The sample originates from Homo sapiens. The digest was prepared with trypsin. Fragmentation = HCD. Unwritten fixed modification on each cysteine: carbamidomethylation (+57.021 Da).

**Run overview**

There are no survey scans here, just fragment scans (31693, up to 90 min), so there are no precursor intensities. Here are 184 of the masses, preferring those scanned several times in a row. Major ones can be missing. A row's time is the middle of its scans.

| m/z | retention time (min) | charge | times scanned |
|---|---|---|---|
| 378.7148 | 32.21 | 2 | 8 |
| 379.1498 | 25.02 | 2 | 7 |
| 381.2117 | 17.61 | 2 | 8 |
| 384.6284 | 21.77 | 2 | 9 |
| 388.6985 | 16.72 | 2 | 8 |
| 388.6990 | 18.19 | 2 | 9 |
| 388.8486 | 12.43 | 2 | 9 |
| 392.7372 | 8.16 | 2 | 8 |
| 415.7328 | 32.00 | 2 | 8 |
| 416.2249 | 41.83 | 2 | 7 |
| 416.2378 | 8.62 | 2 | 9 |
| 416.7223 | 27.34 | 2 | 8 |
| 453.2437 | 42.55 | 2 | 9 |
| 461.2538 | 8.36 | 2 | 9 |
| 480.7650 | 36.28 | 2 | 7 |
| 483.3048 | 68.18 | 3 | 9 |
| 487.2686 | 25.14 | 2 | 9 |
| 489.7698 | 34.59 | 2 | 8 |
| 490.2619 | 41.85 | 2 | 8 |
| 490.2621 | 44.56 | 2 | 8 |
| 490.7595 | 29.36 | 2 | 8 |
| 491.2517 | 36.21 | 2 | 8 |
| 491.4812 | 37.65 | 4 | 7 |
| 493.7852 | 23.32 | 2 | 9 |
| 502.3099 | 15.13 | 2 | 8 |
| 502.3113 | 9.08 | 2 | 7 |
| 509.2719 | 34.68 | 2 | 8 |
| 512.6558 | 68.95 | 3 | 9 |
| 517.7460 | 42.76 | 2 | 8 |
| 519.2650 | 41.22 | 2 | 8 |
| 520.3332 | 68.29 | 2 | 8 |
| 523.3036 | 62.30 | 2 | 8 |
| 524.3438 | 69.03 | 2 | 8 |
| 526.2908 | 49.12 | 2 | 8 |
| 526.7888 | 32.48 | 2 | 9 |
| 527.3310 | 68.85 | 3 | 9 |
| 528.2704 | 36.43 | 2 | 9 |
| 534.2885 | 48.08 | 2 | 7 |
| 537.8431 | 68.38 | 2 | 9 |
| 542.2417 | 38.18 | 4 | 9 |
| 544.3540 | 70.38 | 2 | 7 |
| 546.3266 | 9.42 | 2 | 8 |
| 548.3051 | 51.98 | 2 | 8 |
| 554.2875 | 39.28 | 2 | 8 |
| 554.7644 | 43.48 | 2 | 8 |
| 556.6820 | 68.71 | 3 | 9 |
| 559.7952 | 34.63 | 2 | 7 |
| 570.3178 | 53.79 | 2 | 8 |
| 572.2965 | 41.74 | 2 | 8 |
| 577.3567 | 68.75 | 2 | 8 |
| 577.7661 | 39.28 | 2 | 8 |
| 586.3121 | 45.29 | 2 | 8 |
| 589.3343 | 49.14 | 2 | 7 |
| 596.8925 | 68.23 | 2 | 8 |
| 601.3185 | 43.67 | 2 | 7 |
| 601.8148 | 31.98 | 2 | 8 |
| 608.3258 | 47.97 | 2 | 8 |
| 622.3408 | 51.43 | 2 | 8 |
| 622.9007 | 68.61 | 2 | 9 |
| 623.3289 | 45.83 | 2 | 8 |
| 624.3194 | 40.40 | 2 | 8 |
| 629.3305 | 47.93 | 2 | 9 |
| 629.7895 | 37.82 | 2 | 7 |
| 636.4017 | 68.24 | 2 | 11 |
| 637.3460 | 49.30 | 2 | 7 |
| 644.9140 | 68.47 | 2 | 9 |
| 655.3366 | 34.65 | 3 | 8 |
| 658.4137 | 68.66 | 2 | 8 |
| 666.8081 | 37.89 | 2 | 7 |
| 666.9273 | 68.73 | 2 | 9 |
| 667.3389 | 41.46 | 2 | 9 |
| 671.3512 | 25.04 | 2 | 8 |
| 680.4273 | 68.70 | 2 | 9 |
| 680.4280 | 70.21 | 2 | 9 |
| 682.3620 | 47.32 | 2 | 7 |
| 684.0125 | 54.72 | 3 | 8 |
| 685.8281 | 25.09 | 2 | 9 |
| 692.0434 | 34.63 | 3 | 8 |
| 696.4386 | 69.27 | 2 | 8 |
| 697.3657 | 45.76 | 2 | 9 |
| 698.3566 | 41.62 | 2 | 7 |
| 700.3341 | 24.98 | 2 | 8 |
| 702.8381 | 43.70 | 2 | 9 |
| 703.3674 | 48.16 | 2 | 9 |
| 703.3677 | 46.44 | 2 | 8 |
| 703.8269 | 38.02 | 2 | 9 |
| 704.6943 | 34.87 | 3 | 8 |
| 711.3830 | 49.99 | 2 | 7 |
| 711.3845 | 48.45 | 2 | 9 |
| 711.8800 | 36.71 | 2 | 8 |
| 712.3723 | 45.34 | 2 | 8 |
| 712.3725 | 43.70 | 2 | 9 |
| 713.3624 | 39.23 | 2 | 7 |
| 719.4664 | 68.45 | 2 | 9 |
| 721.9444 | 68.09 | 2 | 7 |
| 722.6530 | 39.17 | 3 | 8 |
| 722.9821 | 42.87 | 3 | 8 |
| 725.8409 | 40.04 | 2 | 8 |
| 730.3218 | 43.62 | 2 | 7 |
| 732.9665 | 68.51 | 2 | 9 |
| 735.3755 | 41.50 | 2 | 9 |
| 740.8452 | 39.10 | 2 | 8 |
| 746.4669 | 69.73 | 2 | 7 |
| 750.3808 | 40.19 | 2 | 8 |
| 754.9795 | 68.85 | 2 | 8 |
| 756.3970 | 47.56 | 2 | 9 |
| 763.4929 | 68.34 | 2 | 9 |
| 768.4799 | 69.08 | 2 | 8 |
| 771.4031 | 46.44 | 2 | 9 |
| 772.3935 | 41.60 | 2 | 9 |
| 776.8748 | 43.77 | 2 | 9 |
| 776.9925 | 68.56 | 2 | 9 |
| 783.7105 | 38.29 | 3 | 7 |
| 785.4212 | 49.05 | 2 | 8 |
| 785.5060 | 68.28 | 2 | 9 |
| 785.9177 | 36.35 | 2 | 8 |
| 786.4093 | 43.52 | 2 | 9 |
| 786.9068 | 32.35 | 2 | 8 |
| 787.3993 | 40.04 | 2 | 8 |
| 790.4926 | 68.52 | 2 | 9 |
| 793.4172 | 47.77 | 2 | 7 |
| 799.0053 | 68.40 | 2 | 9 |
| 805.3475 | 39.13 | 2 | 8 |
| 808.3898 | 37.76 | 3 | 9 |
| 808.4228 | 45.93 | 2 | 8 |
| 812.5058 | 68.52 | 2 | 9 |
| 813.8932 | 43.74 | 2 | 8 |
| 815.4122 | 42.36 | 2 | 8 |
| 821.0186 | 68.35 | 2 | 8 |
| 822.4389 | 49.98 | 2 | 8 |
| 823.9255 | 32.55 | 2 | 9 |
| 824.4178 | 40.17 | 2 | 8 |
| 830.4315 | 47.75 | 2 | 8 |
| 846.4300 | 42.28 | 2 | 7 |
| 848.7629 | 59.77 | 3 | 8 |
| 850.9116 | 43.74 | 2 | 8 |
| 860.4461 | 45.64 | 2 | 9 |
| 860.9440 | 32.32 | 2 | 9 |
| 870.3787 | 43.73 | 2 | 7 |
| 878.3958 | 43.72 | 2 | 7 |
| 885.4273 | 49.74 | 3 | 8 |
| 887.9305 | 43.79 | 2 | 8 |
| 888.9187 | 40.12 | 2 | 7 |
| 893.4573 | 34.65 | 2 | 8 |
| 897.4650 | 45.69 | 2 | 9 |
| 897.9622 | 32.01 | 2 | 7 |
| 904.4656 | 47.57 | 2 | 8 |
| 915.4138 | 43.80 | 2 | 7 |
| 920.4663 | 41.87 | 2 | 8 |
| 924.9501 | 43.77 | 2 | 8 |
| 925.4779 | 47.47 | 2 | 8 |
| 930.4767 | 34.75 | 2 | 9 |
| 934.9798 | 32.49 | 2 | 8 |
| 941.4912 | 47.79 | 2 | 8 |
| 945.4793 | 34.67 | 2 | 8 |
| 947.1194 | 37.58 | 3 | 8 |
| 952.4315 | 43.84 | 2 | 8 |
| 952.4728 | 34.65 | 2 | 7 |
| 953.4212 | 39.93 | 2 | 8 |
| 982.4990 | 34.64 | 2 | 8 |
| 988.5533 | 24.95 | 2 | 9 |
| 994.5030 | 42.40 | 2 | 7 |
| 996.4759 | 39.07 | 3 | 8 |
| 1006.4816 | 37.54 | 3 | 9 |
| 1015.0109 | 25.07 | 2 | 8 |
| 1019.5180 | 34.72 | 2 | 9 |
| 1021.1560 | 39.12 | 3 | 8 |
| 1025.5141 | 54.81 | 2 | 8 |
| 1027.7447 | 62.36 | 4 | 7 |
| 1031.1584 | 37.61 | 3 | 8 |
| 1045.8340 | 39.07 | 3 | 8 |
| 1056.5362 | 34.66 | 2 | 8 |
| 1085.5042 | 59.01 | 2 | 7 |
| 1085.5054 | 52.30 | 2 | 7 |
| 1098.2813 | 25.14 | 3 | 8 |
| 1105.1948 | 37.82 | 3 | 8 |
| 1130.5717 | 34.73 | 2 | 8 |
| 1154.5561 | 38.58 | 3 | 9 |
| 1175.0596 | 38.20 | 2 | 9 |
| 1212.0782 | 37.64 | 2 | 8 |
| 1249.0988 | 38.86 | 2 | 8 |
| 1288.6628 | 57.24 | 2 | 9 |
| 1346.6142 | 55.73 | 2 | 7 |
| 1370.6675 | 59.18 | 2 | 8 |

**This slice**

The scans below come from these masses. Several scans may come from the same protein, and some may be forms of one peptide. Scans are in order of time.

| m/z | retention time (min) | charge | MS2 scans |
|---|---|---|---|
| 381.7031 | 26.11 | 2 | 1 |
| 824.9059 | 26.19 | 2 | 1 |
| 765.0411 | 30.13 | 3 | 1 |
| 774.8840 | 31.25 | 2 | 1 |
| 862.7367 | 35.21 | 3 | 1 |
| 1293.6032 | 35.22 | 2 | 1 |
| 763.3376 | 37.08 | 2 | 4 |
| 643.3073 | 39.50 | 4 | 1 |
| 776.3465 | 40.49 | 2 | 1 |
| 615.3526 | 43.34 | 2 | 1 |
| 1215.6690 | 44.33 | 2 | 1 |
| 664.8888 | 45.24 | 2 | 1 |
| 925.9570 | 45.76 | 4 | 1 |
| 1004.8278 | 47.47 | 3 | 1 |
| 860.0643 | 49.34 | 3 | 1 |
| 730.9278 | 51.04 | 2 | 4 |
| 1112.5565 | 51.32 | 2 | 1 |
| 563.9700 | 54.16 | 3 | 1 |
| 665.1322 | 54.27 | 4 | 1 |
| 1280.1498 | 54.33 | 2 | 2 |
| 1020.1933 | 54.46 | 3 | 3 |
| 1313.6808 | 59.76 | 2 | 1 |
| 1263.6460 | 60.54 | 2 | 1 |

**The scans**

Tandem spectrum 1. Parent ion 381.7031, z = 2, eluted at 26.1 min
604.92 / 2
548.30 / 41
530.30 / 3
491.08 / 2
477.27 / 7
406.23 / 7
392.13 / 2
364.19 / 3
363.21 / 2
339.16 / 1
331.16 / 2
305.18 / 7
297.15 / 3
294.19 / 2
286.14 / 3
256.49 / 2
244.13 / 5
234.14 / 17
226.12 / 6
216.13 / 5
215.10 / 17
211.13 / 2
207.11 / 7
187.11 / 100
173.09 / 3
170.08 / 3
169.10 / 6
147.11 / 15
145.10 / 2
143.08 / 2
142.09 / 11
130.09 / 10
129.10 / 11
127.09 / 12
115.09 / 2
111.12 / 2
Candidate: DVAATASK (0.99)
Fragment matches: 115.09 -> internal AA-CO; 129.10 -> y(1)-H2O; 130.09 -> y(1)-NH3; 143.08 -> internal AA; 145.10 -> internal AT-CO; 147.11 -> y(1); 173.09 -> internal AT; 187.11 -> a(2); 215.10 -> b(2); 216.13 -> y(2)-H2O; 226.12 -> internal AAT-H2O; 234.14 -> y(2); 244.13 -> internal AAT; 286.14 -> b(3); 305.18 -> y(3); 331.16 -> internal ATAS; 406.23 -> y(4); 477.27 -> y(5); 530.30 -> y(6)-H2O; 548.30 -> y(6)

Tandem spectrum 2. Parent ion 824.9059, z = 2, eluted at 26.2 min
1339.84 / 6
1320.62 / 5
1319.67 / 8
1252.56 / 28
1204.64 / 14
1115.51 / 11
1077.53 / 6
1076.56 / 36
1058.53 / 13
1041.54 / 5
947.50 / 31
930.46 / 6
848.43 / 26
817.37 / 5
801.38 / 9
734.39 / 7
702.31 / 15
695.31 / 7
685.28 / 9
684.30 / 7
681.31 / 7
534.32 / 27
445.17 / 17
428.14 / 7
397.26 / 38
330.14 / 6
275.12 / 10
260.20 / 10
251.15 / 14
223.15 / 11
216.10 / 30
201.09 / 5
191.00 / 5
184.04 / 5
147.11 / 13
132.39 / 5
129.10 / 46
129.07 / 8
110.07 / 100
Candidate: TNNDKEVNAEHHIK (0.99)
Fragment matches: 110.07 -> imm H; 129.10 -> y(1)-H2O; 147.11 -> y(1); 201.09 -> internal AE; 216.10 -> b(2); 223.15 -> internal HI-CO; 251.15 -> internal HI; 260.20 -> y(2); 275.12 -> internal HH; 330.14 -> b(3); 397.26 -> y(3); 428.14 -> b(4)-NH3; 445.17 -> b(4); 534.32 -> y(4); 684.30 -> b(6)-H2O; 685.28 -> b(6)-NH3; 695.31 -> b(12)++; 702.31 -> b(6); 734.39 -> y(6); 801.38 -> b(7); 848.43 -> y(7); 930.46 -> y(8)-NH3; 947.50 -> y(8); 1058.53 -> y(9)-H2O; 1076.56 -> y(9); 1115.51 -> b(10); 1204.64 -> y(10); 1252.56 -> b(11); 1319.67 -> y(11)

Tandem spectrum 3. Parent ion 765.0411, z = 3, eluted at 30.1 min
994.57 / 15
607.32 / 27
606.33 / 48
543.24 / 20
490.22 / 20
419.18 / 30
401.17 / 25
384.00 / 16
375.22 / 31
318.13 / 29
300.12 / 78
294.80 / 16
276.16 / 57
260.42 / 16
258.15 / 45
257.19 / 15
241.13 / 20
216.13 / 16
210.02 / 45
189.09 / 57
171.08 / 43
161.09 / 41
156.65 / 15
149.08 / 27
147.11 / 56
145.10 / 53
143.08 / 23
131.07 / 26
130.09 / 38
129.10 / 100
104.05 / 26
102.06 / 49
Candidate: TSETAAKGVNTGGREPNTM(+15.99)VEK (0.90)
Fragment matches: 102.06 -> imm E; 104.05 -> imm M; 129.10 -> y(1)-H2O; 130.09 -> y(1)-NH3; 143.08 -> internal AA; 147.11 -> y(1); 161.09 -> a(2); 171.08 -> b(2)-H2O; 189.09 -> b(2); 258.15 -> y(2)-H2O; 276.16 -> y(2); 300.12 -> b(3)-H2O; 318.13 -> b(3); 375.22 -> y(3); 401.17 -> b(4)-H2O; 419.18 -> b(4); 543.24 -> b(6)-H2O

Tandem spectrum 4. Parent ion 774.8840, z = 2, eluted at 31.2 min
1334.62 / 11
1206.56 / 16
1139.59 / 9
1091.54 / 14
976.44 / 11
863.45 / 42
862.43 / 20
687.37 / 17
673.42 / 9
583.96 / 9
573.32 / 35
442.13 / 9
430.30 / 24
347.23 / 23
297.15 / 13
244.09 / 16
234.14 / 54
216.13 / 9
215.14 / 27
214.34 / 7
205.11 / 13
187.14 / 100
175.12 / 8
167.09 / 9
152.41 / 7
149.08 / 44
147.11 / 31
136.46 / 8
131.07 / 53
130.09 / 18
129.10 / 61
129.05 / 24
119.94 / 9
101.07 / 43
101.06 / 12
Candidate: TLQDM(+15.99)EKNPELSK (0.99)
Fragment matches: 101.07 -> imm Q; 129.10 -> y(1)-H2O; 130.09 -> y(1)-NH3; 147.11 -> y(1); 187.14 -> a(2); 215.14 -> b(2); 216.13 -> y(2)-H2O; 234.14 -> y(2); 244.09 -> internal QD; 347.23 -> y(3); 573.32 -> y(5); 687.37 -> y(6); 976.44 -> b(8); 1091.54 -> y(9); 1206.56 -> y(10); 1334.62 -> y(11)

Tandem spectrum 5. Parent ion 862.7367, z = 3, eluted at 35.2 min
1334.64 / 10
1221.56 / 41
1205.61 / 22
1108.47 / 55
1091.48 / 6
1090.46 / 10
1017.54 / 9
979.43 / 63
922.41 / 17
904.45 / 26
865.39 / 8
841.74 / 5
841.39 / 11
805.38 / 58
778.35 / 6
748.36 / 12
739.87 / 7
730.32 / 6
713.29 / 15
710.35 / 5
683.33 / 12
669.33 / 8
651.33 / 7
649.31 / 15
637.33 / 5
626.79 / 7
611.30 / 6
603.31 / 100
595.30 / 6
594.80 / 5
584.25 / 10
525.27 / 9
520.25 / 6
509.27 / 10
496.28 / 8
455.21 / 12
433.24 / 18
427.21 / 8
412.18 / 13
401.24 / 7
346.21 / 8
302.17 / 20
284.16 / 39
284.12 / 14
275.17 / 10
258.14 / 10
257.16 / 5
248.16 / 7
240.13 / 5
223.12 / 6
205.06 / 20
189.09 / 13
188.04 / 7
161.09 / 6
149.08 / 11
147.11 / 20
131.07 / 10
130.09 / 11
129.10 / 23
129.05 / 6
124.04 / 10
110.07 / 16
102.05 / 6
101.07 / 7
Candidate: GM(+15.99)LHEEKPGEQILEGGSESESAQK (0.99)
Fragment matches: 101.07 -> imm Q; 102.05 -> imm E; 110.07 -> imm H; 129.10 -> y(1)-H2O; 130.09 -> y(1)-NH3; 147.11 -> y(1); 205.06 -> b(2); 257.16 -> y(2)-H2O; 258.14 -> y(2)-NH3; 275.17 -> y(2); 284.12 -> internal PGE; 346.21 -> y(3); 412.18 -> internal PGEQ; 427.21 -> a(4); 433.24 -> y(4); 455.21 -> b(4); 520.25 -> b(5)-CH4SO; 525.27 -> internal PGEQI; 584.25 -> b(5); 626.79 -> b(11)++; 649.31 -> y(6); 683.33 -> b(12)++; 713.29 -> b(6); 739.87 -> b(13)++; 778.35 -> y(7); 841.39 -> b(7); 865.39 -> y(8); 922.41 -> y(9); 979.43 -> y(10); 1090.46 -> y(11)-H2O; 1108.47 -> y(11); 1221.56 -> y(12); 1334.64 -> y(13)

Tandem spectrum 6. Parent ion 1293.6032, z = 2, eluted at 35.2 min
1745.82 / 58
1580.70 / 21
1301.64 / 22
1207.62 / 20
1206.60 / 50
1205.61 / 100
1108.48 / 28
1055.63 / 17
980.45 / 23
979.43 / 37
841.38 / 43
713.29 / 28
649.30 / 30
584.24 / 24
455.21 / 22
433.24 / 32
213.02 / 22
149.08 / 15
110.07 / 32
The same neutral mass as scan 5, in a different charge state and at about the same time. Recurring here: that scan's b(4), b(5), b(6), b(7), y(4), y(6), y(10) and y(11).
Candidate: GM(+15.99)LHEEKPGEQILEGGSESESAQK (0.90)
Fragment matches: 110.07 -> imm H; 433.24 -> y(4); 455.21 -> b(4); 584.24 -> b(5); 649.30 -> y(6); 713.29 -> b(6); 841.38 -> b(7); 979.43 -> y(10); 1108.48 -> y(11); 1745.82 -> y(17)

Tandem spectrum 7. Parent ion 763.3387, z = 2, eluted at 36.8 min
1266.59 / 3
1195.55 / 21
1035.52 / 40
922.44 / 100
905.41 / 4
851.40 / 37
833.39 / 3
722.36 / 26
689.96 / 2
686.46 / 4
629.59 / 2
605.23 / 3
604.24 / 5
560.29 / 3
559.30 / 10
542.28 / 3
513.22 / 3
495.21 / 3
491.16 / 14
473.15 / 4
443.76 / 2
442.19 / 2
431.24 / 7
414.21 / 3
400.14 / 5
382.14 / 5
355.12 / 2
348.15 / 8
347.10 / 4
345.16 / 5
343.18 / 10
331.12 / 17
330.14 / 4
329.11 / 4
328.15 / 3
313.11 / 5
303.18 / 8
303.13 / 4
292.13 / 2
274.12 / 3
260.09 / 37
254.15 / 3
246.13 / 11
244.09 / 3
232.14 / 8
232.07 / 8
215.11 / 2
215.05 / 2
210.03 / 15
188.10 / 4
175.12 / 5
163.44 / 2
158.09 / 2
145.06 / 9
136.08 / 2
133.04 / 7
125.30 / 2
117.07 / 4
Candidate: SGDACIAEYQQAGR (0.99)
Fragment matches: 117.07 -> a(2); 133.04 -> imm C(cam); 136.08 -> imm Y; 145.06 -> b(2); 158.09 -> y(1)-NH3; 175.12 -> y(1); 215.11 -> y(2)-NH3; 232.07 -> internal AC; 232.14 -> y(2); 244.09 -> internal GDA; 246.13 -> internal CI-CO; 260.09 -> b(3); 274.12 -> internal CI; 292.13 -> internal YQ; 303.13 -> a(4); 303.18 -> y(3); 313.11 -> b(4)-H2O; 331.12 -> b(4); 345.16 -> internal ACI; 347.10 -> internal DAC; 414.21 -> y(4)-NH3; 431.24 -> y(4); 473.15 -> b(5)-H2O; 491.16 -> b(5); 559.30 -> y(5); 604.24 -> b(6); 722.36 -> y(6); 833.39 -> y(7)-H2O; 851.40 -> y(7); 905.41 -> y(8)-NH3; 922.44 -> y(8); 1035.52 -> y(9); 1195.55 -> y(10); 1266.59 -> y(11)

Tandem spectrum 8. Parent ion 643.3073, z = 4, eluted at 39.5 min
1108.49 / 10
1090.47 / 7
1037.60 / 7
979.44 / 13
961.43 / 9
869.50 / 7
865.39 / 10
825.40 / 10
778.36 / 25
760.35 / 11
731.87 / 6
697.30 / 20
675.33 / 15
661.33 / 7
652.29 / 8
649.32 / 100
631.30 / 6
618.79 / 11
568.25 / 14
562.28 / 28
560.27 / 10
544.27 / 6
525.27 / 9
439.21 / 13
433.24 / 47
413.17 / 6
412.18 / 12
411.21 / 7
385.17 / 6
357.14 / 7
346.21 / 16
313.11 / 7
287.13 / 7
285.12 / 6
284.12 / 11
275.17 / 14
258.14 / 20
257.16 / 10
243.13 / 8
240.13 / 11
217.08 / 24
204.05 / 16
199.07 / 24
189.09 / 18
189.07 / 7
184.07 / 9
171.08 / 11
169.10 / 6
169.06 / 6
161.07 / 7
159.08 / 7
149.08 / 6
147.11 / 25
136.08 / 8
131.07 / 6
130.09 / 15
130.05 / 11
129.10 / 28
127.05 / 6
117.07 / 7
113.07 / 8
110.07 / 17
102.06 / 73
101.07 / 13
Compared with scan 5, the neutral mass is about 15.99 Da lighter. Shared peaks include that scan's y(1), y(2), y(3), y(4), y(6), y(7), y(8) and y(10). Shifted by that mass, divided by the ion's charge: that scan's b(4) to 439.21, b(5) to 568.25, b(6) to 697.30, b(7) to 825.40, b(11)++ to 618.79.
Candidate: GMLHEEKPGEQILEGGSESESAQK (0.99)
Fragment matches: 101.07 -> imm Q; 102.06 -> imm E; 110.07 -> imm H; 129.10 -> y(1)-H2O; 130.09 -> y(1)-NH3; 147.11 -> y(1); 159.08 -> internal SA; 161.07 -> a(2); 189.07 -> b(2); 189.09 -> internal SE-CO; 199.07 -> internal SE-H2O; 217.08 -> internal SE; 243.13 -> internal LE; 257.16 -> y(2)-H2O; 258.14 -> y(2)-NH3; 275.17 -> y(2); 284.12 -> internal PGE; 287.13 -> internal SAQ; 346.21 -> y(3); 411.21 -> a(4); 412.18 -> internal PGEQ; 433.24 -> y(4); 439.21 -> b(4); 525.27 -> internal PGEQI; 544.27 -> y(5)-H2O; 562.28 -> y(5); 568.25 -> b(5); 618.79 -> b(11)++; 631.30 -> y(6)-H2O; 649.32 -> y(6); 675.33 -> b(12)++; 697.30 -> b(6); 731.87 -> b(13)++; 760.35 -> y(7)-H2O; 778.36 -> y(7); 825.40 -> b(7); 865.39 -> y(8); 961.43 -> y(10)-H2O; 979.44 -> y(10); 1090.47 -> y(11)-H2O

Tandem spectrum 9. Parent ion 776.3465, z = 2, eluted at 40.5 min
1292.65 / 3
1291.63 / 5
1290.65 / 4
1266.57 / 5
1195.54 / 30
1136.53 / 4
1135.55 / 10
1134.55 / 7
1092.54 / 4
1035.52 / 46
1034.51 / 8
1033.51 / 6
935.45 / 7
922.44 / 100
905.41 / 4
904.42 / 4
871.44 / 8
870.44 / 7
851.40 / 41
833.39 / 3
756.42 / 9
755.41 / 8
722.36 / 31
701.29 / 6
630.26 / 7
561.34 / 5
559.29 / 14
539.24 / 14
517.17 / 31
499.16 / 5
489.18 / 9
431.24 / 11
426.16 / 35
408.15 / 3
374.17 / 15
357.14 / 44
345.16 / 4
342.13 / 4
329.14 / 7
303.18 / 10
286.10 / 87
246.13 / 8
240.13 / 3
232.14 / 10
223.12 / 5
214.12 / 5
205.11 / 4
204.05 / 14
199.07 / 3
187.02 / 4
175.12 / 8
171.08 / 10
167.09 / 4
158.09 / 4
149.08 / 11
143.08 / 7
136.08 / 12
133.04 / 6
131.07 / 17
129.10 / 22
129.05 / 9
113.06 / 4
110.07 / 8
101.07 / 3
Against scan 7, the neutral mass is about 26.02 Da heavier. Shared peaks include that scan's y(3), y(4), y(5), y(6), y(7), y(8), y(9) and y(10). Moved by the same mass: scan 7's b(2) to 171.08, b(3) to 286.10, b(4) to 357.14, b(5) to 517.17, b(6) to 630.26.
Candidate: (+26.02)-SGDACIAEYQQAGR (0.90)
Fragment matches: 101.07 -> imm Q; 133.04 -> imm C(cam); 136.08 -> imm Y; 143.08 -> a(2); 158.09 -> y(1)-NH3; 171.08 -> b(2); 175.12 -> y(1); 232.14 -> y(2); 286.10 -> b(3); 303.18 -> y(3); 329.14 -> a(4); 345.16 -> internal ACI; 357.14 -> b(4); 431.24 -> y(4); 489.18 -> a(5); 499.16 -> b(5)-H2O; 517.17 -> b(5); 559.29 -> y(5); 630.26 -> b(6); 701.29 -> b(7); 722.36 -> y(6); 833.39 -> y(7)-H2O; 851.40 -> y(7); 904.42 -> y(8)-H2O; 905.41 -> y(8)-NH3; 922.44 -> y(8); 1035.52 -> y(9); 1195.54 -> y(10)

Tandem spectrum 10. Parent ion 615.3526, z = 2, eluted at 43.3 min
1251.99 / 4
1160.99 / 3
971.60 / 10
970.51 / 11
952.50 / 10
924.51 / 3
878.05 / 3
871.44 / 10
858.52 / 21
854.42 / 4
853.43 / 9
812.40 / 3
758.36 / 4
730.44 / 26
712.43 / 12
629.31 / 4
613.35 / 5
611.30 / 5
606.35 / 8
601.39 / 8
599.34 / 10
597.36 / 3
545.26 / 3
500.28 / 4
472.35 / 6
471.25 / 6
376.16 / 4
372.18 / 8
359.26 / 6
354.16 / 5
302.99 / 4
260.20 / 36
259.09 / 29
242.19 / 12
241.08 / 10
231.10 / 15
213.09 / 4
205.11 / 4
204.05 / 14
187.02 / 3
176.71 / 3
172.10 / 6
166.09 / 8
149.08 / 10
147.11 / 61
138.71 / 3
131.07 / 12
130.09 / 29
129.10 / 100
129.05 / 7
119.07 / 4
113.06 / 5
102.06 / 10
Candidate: EELKEELVLK (0.99)
Fragment matches: 102.06 -> a(1); 129.10 -> y(1)-H2O; 130.09 -> y(1)-NH3; 147.11 -> y(1); 231.10 -> a(2); 241.08 -> b(2)-H2O; 242.19 -> y(2)-H2O; 259.09 -> b(2); 260.20 -> y(2); 354.16 -> b(3)-H2O; 359.26 -> y(3); 372.18 -> b(3); 471.25 -> internal EELV; 472.35 -> y(4); 500.28 -> b(4); 601.39 -> y(5); 606.35 -> parent-H2O++; 611.30 -> b(5)-H2O; 629.31 -> b(5); 712.43 -> y(6)-H2O; 730.44 -> y(6); 758.36 -> b(6); 853.43 -> b(7)-H2O; 854.42 -> b(7)-NH3; 858.52 -> y(7); 871.44 -> b(7); 952.50 -> b(8)-H2O; 970.51 -> b(8); 971.60 -> y(8)

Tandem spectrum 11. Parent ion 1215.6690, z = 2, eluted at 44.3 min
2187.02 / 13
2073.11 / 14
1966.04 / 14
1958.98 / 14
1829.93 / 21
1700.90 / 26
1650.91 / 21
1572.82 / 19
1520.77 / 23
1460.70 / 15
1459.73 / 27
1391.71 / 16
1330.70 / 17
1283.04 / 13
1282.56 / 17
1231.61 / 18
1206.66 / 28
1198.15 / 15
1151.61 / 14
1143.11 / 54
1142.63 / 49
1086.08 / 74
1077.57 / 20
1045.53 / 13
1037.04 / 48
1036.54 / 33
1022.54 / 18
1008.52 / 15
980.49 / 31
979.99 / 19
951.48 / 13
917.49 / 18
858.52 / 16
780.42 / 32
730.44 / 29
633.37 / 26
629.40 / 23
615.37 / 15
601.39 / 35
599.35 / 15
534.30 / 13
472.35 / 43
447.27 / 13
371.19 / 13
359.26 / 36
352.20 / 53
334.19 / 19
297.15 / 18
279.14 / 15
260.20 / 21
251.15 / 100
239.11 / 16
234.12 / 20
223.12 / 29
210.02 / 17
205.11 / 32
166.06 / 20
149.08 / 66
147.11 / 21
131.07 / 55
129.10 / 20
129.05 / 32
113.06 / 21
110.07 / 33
Compared with scan 10, this peptide measures about 1200.63 Da heavier. Recurring here: scan 10's y(1), y(2), y(3), y(4), y(5), y(6) and y(7). Shifted by that mass: scan 10's b(2) to 1459.73 (b(12) here), b(3) to 1572.82 (b(13) here), b(4) to 1700.90 (b(14) here), b(5) to 1829.93 (b(15) here), b(6) to 1958.98 (b(16) here).
Candidate: LHTLSVEHQREELKEELVLK (0.99)
Fragment matches: 110.07 -> imm H; 129.10 -> y(1)-H2O; 147.11 -> y(1); 239.11 -> internal HT; 251.15 -> b(2); 260.20 -> y(2); 334.19 -> b(3)-H2O; 352.20 -> b(3); 359.26 -> y(3); 447.27 -> b(4)-H2O; 472.35 -> y(4); 534.30 -> b(5)-H2O; 601.39 -> y(5); 633.37 -> b(6)-H2O; 730.44 -> y(6); 780.42 -> b(7); 858.52 -> y(7); 917.49 -> b(8); 979.99 -> b(16)++; 1036.54 -> b(17)++; 1037.04 -> b(17)++ isotope; 1045.53 -> b(9); 1077.57 -> b(18)-NH3++; 1086.08 -> b(18)++; 1142.63 -> b(19)++; 1206.66 -> parent-H2O++; 1330.70 -> b(11); 1459.73 -> b(12); 1572.82 -> b(13); 1650.91 -> y(13); 1700.90 -> b(14); 1829.93 -> b(15); 1958.98 -> b(16); 1966.04 -> y(16)

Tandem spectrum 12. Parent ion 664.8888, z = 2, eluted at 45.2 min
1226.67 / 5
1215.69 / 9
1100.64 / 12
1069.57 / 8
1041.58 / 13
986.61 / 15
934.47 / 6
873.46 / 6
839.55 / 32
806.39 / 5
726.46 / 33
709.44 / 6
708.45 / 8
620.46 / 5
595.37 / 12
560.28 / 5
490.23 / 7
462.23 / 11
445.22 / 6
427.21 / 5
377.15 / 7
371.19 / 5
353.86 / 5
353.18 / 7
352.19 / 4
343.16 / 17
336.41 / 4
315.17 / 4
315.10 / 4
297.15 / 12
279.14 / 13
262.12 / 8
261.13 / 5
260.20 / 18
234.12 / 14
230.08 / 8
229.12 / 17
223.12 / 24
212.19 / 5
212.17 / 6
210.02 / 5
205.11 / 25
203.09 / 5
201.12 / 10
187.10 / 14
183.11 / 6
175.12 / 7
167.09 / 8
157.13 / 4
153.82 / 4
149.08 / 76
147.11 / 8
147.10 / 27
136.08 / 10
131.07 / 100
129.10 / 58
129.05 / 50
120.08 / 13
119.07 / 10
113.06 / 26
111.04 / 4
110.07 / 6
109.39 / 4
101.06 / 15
Candidate: LDNFINRPVKL (0.99)
Fragment matches: 120.08 -> imm F; 201.12 -> a(2); 229.12 -> b(2); 260.20 -> y(2); 315.17 -> a(3); 343.16 -> b(3); 462.23 -> a(4); 490.23 -> b(4); 709.44 -> y(6)-NH3; 726.46 -> y(6); 839.55 -> y(7); 873.46 -> b(7); 986.61 -> y(8); 1041.58 -> a(9); 1069.57 -> b(9); 1100.64 -> y(9); 1215.69 -> y(10)

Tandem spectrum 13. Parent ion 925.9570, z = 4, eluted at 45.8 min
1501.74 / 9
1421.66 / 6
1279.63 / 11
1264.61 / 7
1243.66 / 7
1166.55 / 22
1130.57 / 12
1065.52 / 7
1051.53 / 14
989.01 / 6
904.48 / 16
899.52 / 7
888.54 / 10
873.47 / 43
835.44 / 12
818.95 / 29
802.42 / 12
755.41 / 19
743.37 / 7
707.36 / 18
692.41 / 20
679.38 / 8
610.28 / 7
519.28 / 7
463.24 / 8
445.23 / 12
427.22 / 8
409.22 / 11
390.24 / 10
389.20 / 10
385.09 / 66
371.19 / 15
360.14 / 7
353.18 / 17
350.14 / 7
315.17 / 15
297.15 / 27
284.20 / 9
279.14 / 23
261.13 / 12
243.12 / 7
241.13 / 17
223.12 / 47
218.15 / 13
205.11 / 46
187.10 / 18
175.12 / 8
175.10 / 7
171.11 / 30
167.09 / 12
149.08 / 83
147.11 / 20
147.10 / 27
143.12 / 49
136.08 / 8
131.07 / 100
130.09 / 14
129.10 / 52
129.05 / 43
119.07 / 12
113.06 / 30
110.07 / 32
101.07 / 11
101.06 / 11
Candidate: AVLGTIHPDPEIEESKQETSM(+15.99)ILDSEKTSETAAK (0.90)
Fragment matches: 101.07 -> imm Q; 110.07 -> imm H; 129.10 -> y(1)-H2O; 130.09 -> y(1)-NH3; 143.12 -> a(2); 147.11 -> y(1); 171.11 -> b(2); 218.15 -> y(2); 284.20 -> b(3); 350.14 -> internal HPD; 390.24 -> y(4); 409.22 -> y(8)-H2O++; 427.22 -> y(12)+++; 519.28 -> y(5); 692.41 -> b(7); 707.36 -> y(7); 835.44 -> y(8); 904.48 -> b(9); 1051.53 -> y(10); 1130.57 -> b(11); 1166.55 -> y(11); 1243.66 -> b(12); 1279.63 -> y(12); 1501.74 -> b(14)

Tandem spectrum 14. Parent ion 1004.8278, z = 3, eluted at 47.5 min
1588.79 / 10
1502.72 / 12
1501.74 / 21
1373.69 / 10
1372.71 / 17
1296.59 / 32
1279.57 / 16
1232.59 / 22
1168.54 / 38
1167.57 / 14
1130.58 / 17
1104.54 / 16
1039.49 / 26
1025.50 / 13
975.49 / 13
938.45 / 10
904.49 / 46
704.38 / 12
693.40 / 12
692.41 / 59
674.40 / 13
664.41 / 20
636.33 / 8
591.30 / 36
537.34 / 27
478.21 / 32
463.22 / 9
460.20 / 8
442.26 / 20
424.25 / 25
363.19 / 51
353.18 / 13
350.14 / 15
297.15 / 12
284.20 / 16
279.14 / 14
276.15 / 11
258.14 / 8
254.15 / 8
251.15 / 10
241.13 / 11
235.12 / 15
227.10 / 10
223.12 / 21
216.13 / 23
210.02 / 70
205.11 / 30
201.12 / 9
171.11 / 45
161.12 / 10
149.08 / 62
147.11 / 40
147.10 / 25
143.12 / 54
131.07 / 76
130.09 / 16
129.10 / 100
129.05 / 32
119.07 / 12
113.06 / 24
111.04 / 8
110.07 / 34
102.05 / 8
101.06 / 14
Compared with scan 13, the neutral mass is about 688.34 Da lighter. The peaks in common include scan 13's b(2), b(3), b(7), b(9), b(11), b(14) and y(1). Shifted by that mass: that scan's y(10) to 363.19 (y(3) here), y(11) to 478.21 (y(4) here), y(12) to 591.30 (y(5) here).
Candidate: AVLGTIHPDPEIEESKQETSM(+15.99)ILDSEK (0.99)
Fragment matches: 102.05 -> imm E; 110.07 -> imm H; 129.10 -> y(1)-H2O; 130.09 -> y(1)-NH3; 143.12 -> a(2); 147.11 -> y(1); 171.11 -> b(2); 216.13 -> internal SK; 235.12 -> internal HP; 251.15 -> internal IH; 258.14 -> y(2)-H2O; 276.15 -> y(2); 284.20 -> b(3); 350.14 -> internal HPD; 363.19 -> y(3); 424.25 -> b(5)-H2O; 442.26 -> b(5); 460.20 -> y(4)-H2O; 478.21 -> y(4); 537.34 -> b(6)-H2O; 591.30 -> y(5); 674.40 -> b(7)-H2O; 692.41 -> b(7); 704.38 -> y(6); 904.49 -> b(9); 938.45 -> y(8); 1039.49 -> y(9); 1104.54 -> y(10)-CH4SO; 1130.58 -> b(11); 1168.54 -> y(10); 1232.59 -> y(11)-CH4SO; 1279.57 -> y(11)-NH3; 1296.59 -> y(11); 1372.71 -> b(13); 1501.74 -> b(14); 1588.79 -> b(15)

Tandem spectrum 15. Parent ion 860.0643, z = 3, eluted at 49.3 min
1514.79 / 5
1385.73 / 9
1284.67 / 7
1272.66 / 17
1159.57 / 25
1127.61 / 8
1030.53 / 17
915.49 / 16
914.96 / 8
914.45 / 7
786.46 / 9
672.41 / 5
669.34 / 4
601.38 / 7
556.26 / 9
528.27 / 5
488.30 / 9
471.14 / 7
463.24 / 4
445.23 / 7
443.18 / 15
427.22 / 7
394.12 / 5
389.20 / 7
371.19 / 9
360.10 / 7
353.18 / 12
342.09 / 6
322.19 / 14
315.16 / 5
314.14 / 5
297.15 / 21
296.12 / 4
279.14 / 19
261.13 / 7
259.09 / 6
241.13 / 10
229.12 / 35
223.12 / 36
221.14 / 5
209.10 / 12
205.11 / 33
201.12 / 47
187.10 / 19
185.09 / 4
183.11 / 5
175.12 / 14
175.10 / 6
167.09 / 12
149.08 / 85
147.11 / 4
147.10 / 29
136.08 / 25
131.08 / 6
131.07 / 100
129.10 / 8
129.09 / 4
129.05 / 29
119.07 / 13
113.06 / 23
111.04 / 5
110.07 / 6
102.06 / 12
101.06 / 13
Candidate: VEEDDYPSEELLEDENAINAKR (0.99)
Fragment matches: 102.06 -> imm E; 136.08 -> imm Y; 175.12 -> y(1); 201.12 -> a(2); 229.12 -> b(2); 296.12 -> internal PSE-H2O; 314.14 -> internal PSE; 342.09 -> internal EDD-H2O; 360.10 -> internal EDD; 394.12 -> internal DDY; 443.18 -> internal PSEE; 488.30 -> y(4); 556.26 -> internal PSEEL; 601.38 -> y(5); 669.34 -> internal PSEELL; 672.41 -> y(6); 786.46 -> y(7); 914.45 -> y(16)++; 915.49 -> y(8); 1030.53 -> y(9); 1159.57 -> y(10); 1272.66 -> y(11); 1385.73 -> y(12); 1514.79 -> y(13)

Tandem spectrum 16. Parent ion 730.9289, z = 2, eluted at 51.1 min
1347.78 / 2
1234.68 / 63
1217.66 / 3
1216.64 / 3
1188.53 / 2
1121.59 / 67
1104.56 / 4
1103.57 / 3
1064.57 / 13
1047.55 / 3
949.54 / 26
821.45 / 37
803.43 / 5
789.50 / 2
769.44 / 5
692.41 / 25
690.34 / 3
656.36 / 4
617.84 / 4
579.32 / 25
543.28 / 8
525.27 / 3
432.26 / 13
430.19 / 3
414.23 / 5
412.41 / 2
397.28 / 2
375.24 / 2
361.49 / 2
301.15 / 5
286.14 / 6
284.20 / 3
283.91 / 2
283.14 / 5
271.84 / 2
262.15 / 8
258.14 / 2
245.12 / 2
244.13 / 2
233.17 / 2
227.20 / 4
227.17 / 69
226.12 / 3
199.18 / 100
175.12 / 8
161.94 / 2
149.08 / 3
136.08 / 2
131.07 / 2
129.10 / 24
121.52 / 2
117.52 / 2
Candidate: LIIGDKEIFGISR (0.99)
Fragment matches: 175.12 -> y(1); 199.18 -> a(2); 227.17 -> b(2); 244.13 -> internal DK; 245.12 -> y(2)-NH3; 258.14 -> internal KE; 262.15 -> y(2); 284.20 -> internal IIG; 286.14 -> internal IGD; 301.15 -> internal GDK; 375.24 -> y(3); 397.28 -> b(4); 414.23 -> internal IGDK; 430.19 -> internal GDKE; 432.26 -> y(4); 579.32 -> y(5); 617.84 -> y(11)++; 692.41 -> y(6); 769.44 -> b(7); 803.43 -> y(7)-H2O; 821.45 -> y(7); 949.54 -> y(8); 1047.55 -> y(9)-NH3; 1064.57 -> y(9); 1103.57 -> y(10)-H2O; 1104.56 -> y(10)-NH3; 1121.59 -> y(10); 1217.66 -> y(11)-NH3; 1234.68 -> y(11)

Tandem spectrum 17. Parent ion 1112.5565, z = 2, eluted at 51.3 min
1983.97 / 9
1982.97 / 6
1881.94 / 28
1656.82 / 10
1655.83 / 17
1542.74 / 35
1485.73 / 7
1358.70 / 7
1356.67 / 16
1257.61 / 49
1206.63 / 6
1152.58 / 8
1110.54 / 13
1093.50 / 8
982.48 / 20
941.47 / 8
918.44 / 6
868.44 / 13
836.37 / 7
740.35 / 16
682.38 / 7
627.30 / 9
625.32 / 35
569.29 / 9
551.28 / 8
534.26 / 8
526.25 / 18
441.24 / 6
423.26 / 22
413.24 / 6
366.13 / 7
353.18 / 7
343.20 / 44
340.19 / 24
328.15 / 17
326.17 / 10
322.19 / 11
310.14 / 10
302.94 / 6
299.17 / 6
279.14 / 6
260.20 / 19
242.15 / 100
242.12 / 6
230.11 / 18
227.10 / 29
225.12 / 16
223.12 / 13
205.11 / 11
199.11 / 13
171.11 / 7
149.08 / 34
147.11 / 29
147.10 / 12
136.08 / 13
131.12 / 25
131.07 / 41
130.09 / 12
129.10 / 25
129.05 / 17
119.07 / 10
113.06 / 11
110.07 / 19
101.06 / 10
Candidate: IQTPELGEVFQNKDSDYLK (0.99)
Fragment matches: 129.10 -> y(1)-H2O; 130.09 -> y(1)-NH3; 136.08 -> imm Y; 147.11 -> y(1); 171.11 -> internal LG; 199.11 -> internal TP; 225.12 -> b(2)-NH3; 227.10 -> internal PE; 230.11 -> internal QT; 242.15 -> b(2); 260.20 -> y(2); 310.14 -> internal TPE-H2O; 326.17 -> b(3)-NH3; 328.15 -> internal TPE; 340.19 -> internal PEL; 343.20 -> b(3); 366.13 -> internal SDY; 423.26 -> y(3); 441.24 -> internal TPEL; 526.25 -> internal PELGE; 551.28 -> b(5)-H2O; 569.29 -> b(5); 625.32 -> y(5); 682.38 -> b(6); 740.35 -> y(6); 868.44 -> b(8); 941.47 -> y(16)++; 982.48 -> y(8); 1093.50 -> y(9)-NH3; 1110.54 -> y(9); 1257.61 -> y(10); 1356.67 -> b(12); 1485.73 -> y(12); 1542.74 -> y(13); 1655.83 -> y(14); 1881.94 -> y(16); 1982.97 -> y(17); 1983.97 -> y(17) isotope

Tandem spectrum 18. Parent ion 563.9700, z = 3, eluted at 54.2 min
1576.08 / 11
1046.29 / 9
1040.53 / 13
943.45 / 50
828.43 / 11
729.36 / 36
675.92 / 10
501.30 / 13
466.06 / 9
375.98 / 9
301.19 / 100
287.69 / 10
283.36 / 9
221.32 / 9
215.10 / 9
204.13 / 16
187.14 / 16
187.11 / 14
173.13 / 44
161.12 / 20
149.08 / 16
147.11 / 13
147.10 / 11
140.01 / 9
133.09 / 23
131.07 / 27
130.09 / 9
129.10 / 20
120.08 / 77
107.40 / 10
Candidate: TLRDWGVDVFTVPGK (0.99)
Fragment matches: 120.08 -> imm F; 129.10 -> y(1)-H2O; 130.09 -> y(1)-NH3; 147.11 -> y(1); 187.11 -> y(2)-NH3; 187.14 -> a(2); 204.13 -> y(2); 301.19 -> y(3); 501.30 -> y(5); 729.36 -> b(6); 828.43 -> b(7); 943.45 -> b(8)

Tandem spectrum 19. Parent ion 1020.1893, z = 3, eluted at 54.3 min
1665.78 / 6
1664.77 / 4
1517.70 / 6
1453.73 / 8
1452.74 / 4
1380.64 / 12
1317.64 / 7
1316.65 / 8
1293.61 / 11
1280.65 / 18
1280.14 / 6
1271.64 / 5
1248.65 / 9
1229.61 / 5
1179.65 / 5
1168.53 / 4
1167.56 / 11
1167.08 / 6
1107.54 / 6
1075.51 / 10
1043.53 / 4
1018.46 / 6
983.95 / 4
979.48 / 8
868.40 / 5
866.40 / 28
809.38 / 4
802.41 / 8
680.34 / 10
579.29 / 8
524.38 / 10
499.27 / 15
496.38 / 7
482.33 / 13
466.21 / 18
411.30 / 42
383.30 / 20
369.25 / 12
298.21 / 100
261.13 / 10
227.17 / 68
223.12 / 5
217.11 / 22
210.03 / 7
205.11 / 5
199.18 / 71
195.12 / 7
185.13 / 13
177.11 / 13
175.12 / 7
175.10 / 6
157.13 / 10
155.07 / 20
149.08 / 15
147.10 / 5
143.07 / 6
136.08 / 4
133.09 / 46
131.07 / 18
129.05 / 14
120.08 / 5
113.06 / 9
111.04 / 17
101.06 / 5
Candidate: LIALLAN(+0.98)GEFHSGEQLGETLGM(+15.99)SRAAINK at M+1 (0.30); LIALLANGEFHSGEQLGETLGM(+15.99)SRAAIN(+0.98)K at M+1 (0.10)
Fragment matches (first sequence): 120.08 -> imm F; 199.18 -> a(2); 227.17 -> b(2); 298.21 -> b(3); 369.25 -> internal ALLA; 383.30 -> a(4); 411.30 -> b(4); 496.38 -> a(5); 524.38 -> b(5); 1271.64 -> b(24)++; 1453.73 -> b(14)

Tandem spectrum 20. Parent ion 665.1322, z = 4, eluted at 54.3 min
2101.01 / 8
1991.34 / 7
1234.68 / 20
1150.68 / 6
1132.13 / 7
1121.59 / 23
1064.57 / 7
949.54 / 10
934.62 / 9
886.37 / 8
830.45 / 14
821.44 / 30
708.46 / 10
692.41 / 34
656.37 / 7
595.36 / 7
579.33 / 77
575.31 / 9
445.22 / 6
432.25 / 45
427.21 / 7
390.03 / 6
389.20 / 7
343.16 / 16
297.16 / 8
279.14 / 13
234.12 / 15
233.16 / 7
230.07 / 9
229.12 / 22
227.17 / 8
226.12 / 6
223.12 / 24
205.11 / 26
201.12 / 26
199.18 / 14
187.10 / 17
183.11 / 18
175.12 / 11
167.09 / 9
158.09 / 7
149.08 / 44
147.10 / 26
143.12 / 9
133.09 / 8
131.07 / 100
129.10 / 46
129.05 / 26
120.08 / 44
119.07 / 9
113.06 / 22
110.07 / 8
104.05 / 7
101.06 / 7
Compared with scan 16, this peptide measures about 1196.66 Da heavier. Recurring here: scan 16's y(4), y(5), y(6), y(7), y(8), y(9), y(10) and y(11).
Candidate: LDNFINRPVKLIIGDKEIFGISR (0.99)
Fragment matches: 120.08 -> imm F; 158.09 -> y(1)-NH3; 175.12 -> y(1); 201.12 -> a(2); 229.12 -> b(2); 343.16 -> b(3); 432.25 -> y(4); 579.33 -> y(5); 692.41 -> y(6); 821.44 -> y(7); 949.54 -> y(8); 1064.57 -> y(9); 1121.59 -> y(10); 1234.68 -> y(11)

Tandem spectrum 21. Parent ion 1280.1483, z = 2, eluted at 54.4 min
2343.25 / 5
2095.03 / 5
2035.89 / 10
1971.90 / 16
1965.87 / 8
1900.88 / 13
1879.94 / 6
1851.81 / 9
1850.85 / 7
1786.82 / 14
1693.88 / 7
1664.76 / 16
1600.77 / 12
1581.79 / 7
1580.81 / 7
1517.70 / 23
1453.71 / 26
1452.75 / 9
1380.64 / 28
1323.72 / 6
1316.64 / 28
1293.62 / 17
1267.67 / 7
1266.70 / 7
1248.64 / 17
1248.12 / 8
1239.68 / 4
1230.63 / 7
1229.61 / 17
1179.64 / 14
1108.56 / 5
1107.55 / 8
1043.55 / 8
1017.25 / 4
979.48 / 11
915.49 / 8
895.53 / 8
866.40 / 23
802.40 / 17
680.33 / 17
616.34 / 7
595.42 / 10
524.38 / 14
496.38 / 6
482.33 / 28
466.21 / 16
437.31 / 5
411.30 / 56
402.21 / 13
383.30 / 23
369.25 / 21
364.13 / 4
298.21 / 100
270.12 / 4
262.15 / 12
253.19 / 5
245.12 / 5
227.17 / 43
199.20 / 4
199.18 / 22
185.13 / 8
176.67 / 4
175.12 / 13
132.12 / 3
Candidate: LIALLANGEFHSGEQLGETLGM(+15.99)SR (0.99)
Fragment matches: 175.12 -> y(1); 185.13 -> internal IA; 199.18 -> a(2); 227.17 -> b(2); 245.12 -> y(2)-NH3; 262.15 -> y(2); 298.21 -> b(3); 369.25 -> internal ALLA; 383.30 -> a(4); 402.21 -> y(4)-CH4SO; 411.30 -> b(4); 466.21 -> y(4); 496.38 -> a(5); 524.38 -> b(5); 595.42 -> b(6); 616.34 -> y(6)-CH4SO; 680.33 -> y(6); 802.40 -> y(8)-CH4SO; 866.40 -> y(8); 895.53 -> b(9); 915.49 -> y(9)-CH4SO; 979.48 -> y(9); 1043.55 -> y(10)-CH4SO; 1107.55 -> y(10); 1179.64 -> b(11); 1229.61 -> y(12)-CH4SO; 1266.70 -> b(12); 1293.62 -> y(12); 1316.64 -> y(13)-CH4SO; 1323.72 -> b(13); 1380.64 -> y(13); 1452.75 -> b(14); 1453.71 -> y(14)-CH4SO; 1517.70 -> y(14); 1580.81 -> b(15); 1600.77 -> y(15)-CH4SO; 1664.76 -> y(15); 1693.88 -> b(16); 1786.82 -> y(17)-CH4SO; 1850.85 -> y(17); 1879.94 -> b(18); 1900.88 -> y(18)-CH4SO; 1971.90 -> y(19)-CH4SO; 2035.89 -> y(19)

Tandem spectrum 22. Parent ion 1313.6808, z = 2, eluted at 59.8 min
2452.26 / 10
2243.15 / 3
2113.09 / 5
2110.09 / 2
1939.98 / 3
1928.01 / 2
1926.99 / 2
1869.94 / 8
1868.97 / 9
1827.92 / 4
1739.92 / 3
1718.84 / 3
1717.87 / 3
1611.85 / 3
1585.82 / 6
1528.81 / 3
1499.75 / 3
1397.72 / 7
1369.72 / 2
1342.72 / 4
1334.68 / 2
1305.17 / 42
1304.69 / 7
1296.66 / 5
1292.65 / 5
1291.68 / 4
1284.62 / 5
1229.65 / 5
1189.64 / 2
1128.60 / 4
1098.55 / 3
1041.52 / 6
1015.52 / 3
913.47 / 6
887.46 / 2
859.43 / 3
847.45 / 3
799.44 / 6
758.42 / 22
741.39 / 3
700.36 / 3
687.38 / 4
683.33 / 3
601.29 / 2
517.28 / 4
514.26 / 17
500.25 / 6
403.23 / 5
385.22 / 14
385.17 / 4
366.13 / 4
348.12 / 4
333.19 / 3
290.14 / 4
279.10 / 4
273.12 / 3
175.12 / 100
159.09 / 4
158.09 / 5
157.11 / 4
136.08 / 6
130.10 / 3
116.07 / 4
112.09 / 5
Candidate: RVEESVVNQGWITLQEAGINLDR (0.99)
Fragment matches: 112.09 -> imm R-NH3; 157.11 -> y(1)-H2O; 158.09 -> y(1)-NH3; 159.09 -> imm W; 175.12 -> y(1); 273.12 -> y(2)-NH3; 290.14 -> y(2); 385.22 -> b(3); 403.23 -> y(3); 500.25 -> y(4)-NH3; 514.26 -> b(4); 517.28 -> y(4); 601.29 -> b(5); 683.33 -> b(6)-NH3; 687.38 -> y(6); 700.36 -> b(6); 741.39 -> y(7)-NH3; 758.42 -> y(7); 799.44 -> b(7); 887.46 -> y(8); 913.47 -> b(8); 1015.52 -> y(9); 1041.52 -> b(9); 1098.55 -> b(10); 1128.60 -> y(10); 1229.65 -> y(11); 1284.62 -> b(11); 1304.69 -> parent-H2O++; 1305.17 -> parent-NH3++; 1342.72 -> y(12); 1369.72 -> a(12); 1397.72 -> b(12); 1528.81 -> y(13); 1585.82 -> y(14); 1611.85 -> b(14); 1739.92 -> b(15); 1827.92 -> y(16); 1868.97 -> b(16); 1926.99 -> y(17); 1939.98 -> b(17); 2110.09 -> b(19); 2113.09 -> y(19); 2452.26 -> b(22)

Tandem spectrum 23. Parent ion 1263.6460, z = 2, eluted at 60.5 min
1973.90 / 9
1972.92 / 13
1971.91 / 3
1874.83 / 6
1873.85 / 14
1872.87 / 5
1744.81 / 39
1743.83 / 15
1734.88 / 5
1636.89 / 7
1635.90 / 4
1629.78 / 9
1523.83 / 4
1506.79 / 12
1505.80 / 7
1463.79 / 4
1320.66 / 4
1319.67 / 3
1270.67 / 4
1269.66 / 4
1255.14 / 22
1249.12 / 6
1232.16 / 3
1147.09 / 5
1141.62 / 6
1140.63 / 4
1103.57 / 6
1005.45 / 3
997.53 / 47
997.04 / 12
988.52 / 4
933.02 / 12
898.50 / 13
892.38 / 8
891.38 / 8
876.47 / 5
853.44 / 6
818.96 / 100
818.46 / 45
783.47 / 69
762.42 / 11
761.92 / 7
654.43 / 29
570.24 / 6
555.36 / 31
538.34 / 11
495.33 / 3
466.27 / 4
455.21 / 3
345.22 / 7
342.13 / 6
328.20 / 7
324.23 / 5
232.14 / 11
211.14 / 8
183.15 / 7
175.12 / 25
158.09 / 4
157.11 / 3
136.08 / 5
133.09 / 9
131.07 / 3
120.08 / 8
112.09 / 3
Candidate: FSSPDEIDLPRELEDEVPILGR (0.99)
Fragment matches: 112.09 -> imm R-NH3; 120.08 -> imm F; 157.11 -> y(1)-H2O; 158.09 -> y(1)-NH3; 175.12 -> y(1); 183.15 -> internal LP-CO; 211.14 -> internal LP; 232.14 -> y(2); 324.23 -> internal PIL; 328.20 -> y(3)-NH3; 342.13 -> internal PDE; 345.22 -> y(3); 455.21 -> internal PDEI; 538.34 -> y(5)-NH3; 555.36 -> y(5); 570.24 -> internal PDEID; 654.43 -> y(6); 761.92 -> y(13)++; 762.42 -> y(13)++ isotope; 783.47 -> y(7); 818.46 -> y(14)++; 891.38 -> b(8); 892.38 -> b(8) isotope; 898.50 -> y(8); 988.52 -> y(17)-NH3++; 997.04 -> y(17)++; 1140.63 -> y(10); 1255.14 -> parent-NH3++; 1269.66 -> y(11); 1270.67 -> y(11) isotope; 1505.80 -> y(13)-NH3; 1506.79 -> y(13)-NH3 isotope; 1635.90 -> y(14); 1636.89 -> y(14) isotope; 1743.83 -> b(15); 1872.87 -> b(16); 1971.91 -> b(17)

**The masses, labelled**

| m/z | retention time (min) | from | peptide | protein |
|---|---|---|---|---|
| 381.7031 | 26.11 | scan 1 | DVAATASK | MIA3 |
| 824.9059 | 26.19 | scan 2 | TNNDKEVNAEHHIK | MIA3 |
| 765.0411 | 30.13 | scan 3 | TSETAAKGVNTGGREPNTM(+15.99)VEK | MIA3 |
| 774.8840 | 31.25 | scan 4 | TLQDM(+15.99)EKNPELSK | MIA3 |
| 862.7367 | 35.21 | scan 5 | GM(+15.99)LHEEKPGEQILEGGSESESAQK | MIA3 |
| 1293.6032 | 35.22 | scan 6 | GM(+15.99)LHEEKPGEQILEGGSESESAQK | MIA3 |
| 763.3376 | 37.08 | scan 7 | SGDACIAEYQQAGR | birA of Escherichia coli, a contaminant |
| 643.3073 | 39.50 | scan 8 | GMLHEEKPGEQILEGGSESESAQK | MIA3 |
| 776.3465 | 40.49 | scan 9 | (+26.02)-SGDACIAEYQQAGR | birA of Escherichia coli, a contaminant |
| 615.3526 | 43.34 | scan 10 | EELKEELVLK | MIA3 |
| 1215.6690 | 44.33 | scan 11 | LHTLSVEHQREELKEELVLK | MIA3 |
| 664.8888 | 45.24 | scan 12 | LDNFINRPVKL | birA of Escherichia coli, a contaminant |
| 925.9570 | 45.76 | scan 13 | AVLGTIHPDPEIEESKQETSM(+15.99)ILDSEKTSETAAK | MIA3 |
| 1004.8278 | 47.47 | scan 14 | AVLGTIHPDPEIEESKQETSM(+15.99)ILDSEK | MIA3 |
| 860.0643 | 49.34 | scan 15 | VEEDDYPSEELLEDENAINAKR | MIA3 |
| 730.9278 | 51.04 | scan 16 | LIIGDKEIFGISR | birA of Escherichia coli, a contaminant |
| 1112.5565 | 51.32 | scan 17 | IQTPELGEVFQNKDSDYLK | MIA3 |
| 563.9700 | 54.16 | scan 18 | TLRDWGVDVFTVPGK | birA of Escherichia coli, a contaminant |
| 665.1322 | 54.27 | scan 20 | LDNFINRPVKLIIGDKEIFGISR | birA of Escherichia coli, a contaminant |
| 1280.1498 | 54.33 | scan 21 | LIALLANGEFHSGEQLGETLGM(+15.99)SR | birA of Escherichia coli, a contaminant |
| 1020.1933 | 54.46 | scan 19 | LIALLAN(+0.98)GEFHSGEQLGETLGM(+15.99)SRAAINK at M+1 (only a guess) | birA of Escherichia coli, a contaminant, if the peptide is right |
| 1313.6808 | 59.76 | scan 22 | RVEESVVNQGWITLQEAGINLDR | birA of Escherichia coli, a contaminant |
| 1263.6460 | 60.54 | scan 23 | FSSPDEIDLPRELEDEVPILGR | MIA3 |

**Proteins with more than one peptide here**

- Scans 1, 2, 3, 4, 5, 6, 8, 10, 11, 13, 14, 15, 17 and 23: 12 peptides of Transport and Golgi organization protein 1 homolog (MIA3, Q5JRA6). These scans cover residues 161-173, 452-465, 538-561, 606-625, 632-653, 662-669, 720-741, 764-812 and 836-854 of its 1907 residues.
- Scans 7, 9, 12, 16, 18, 20, 21 and 22: 7 peptides of Bifunctional ligase/repressor BirA (birA, P06709, Escherichia coli), a common contaminant. These scans cover residues 10-33, 42-56, 103-116, 213-235 and 268-290 of its 321 residues. Scan 19 may belong here too.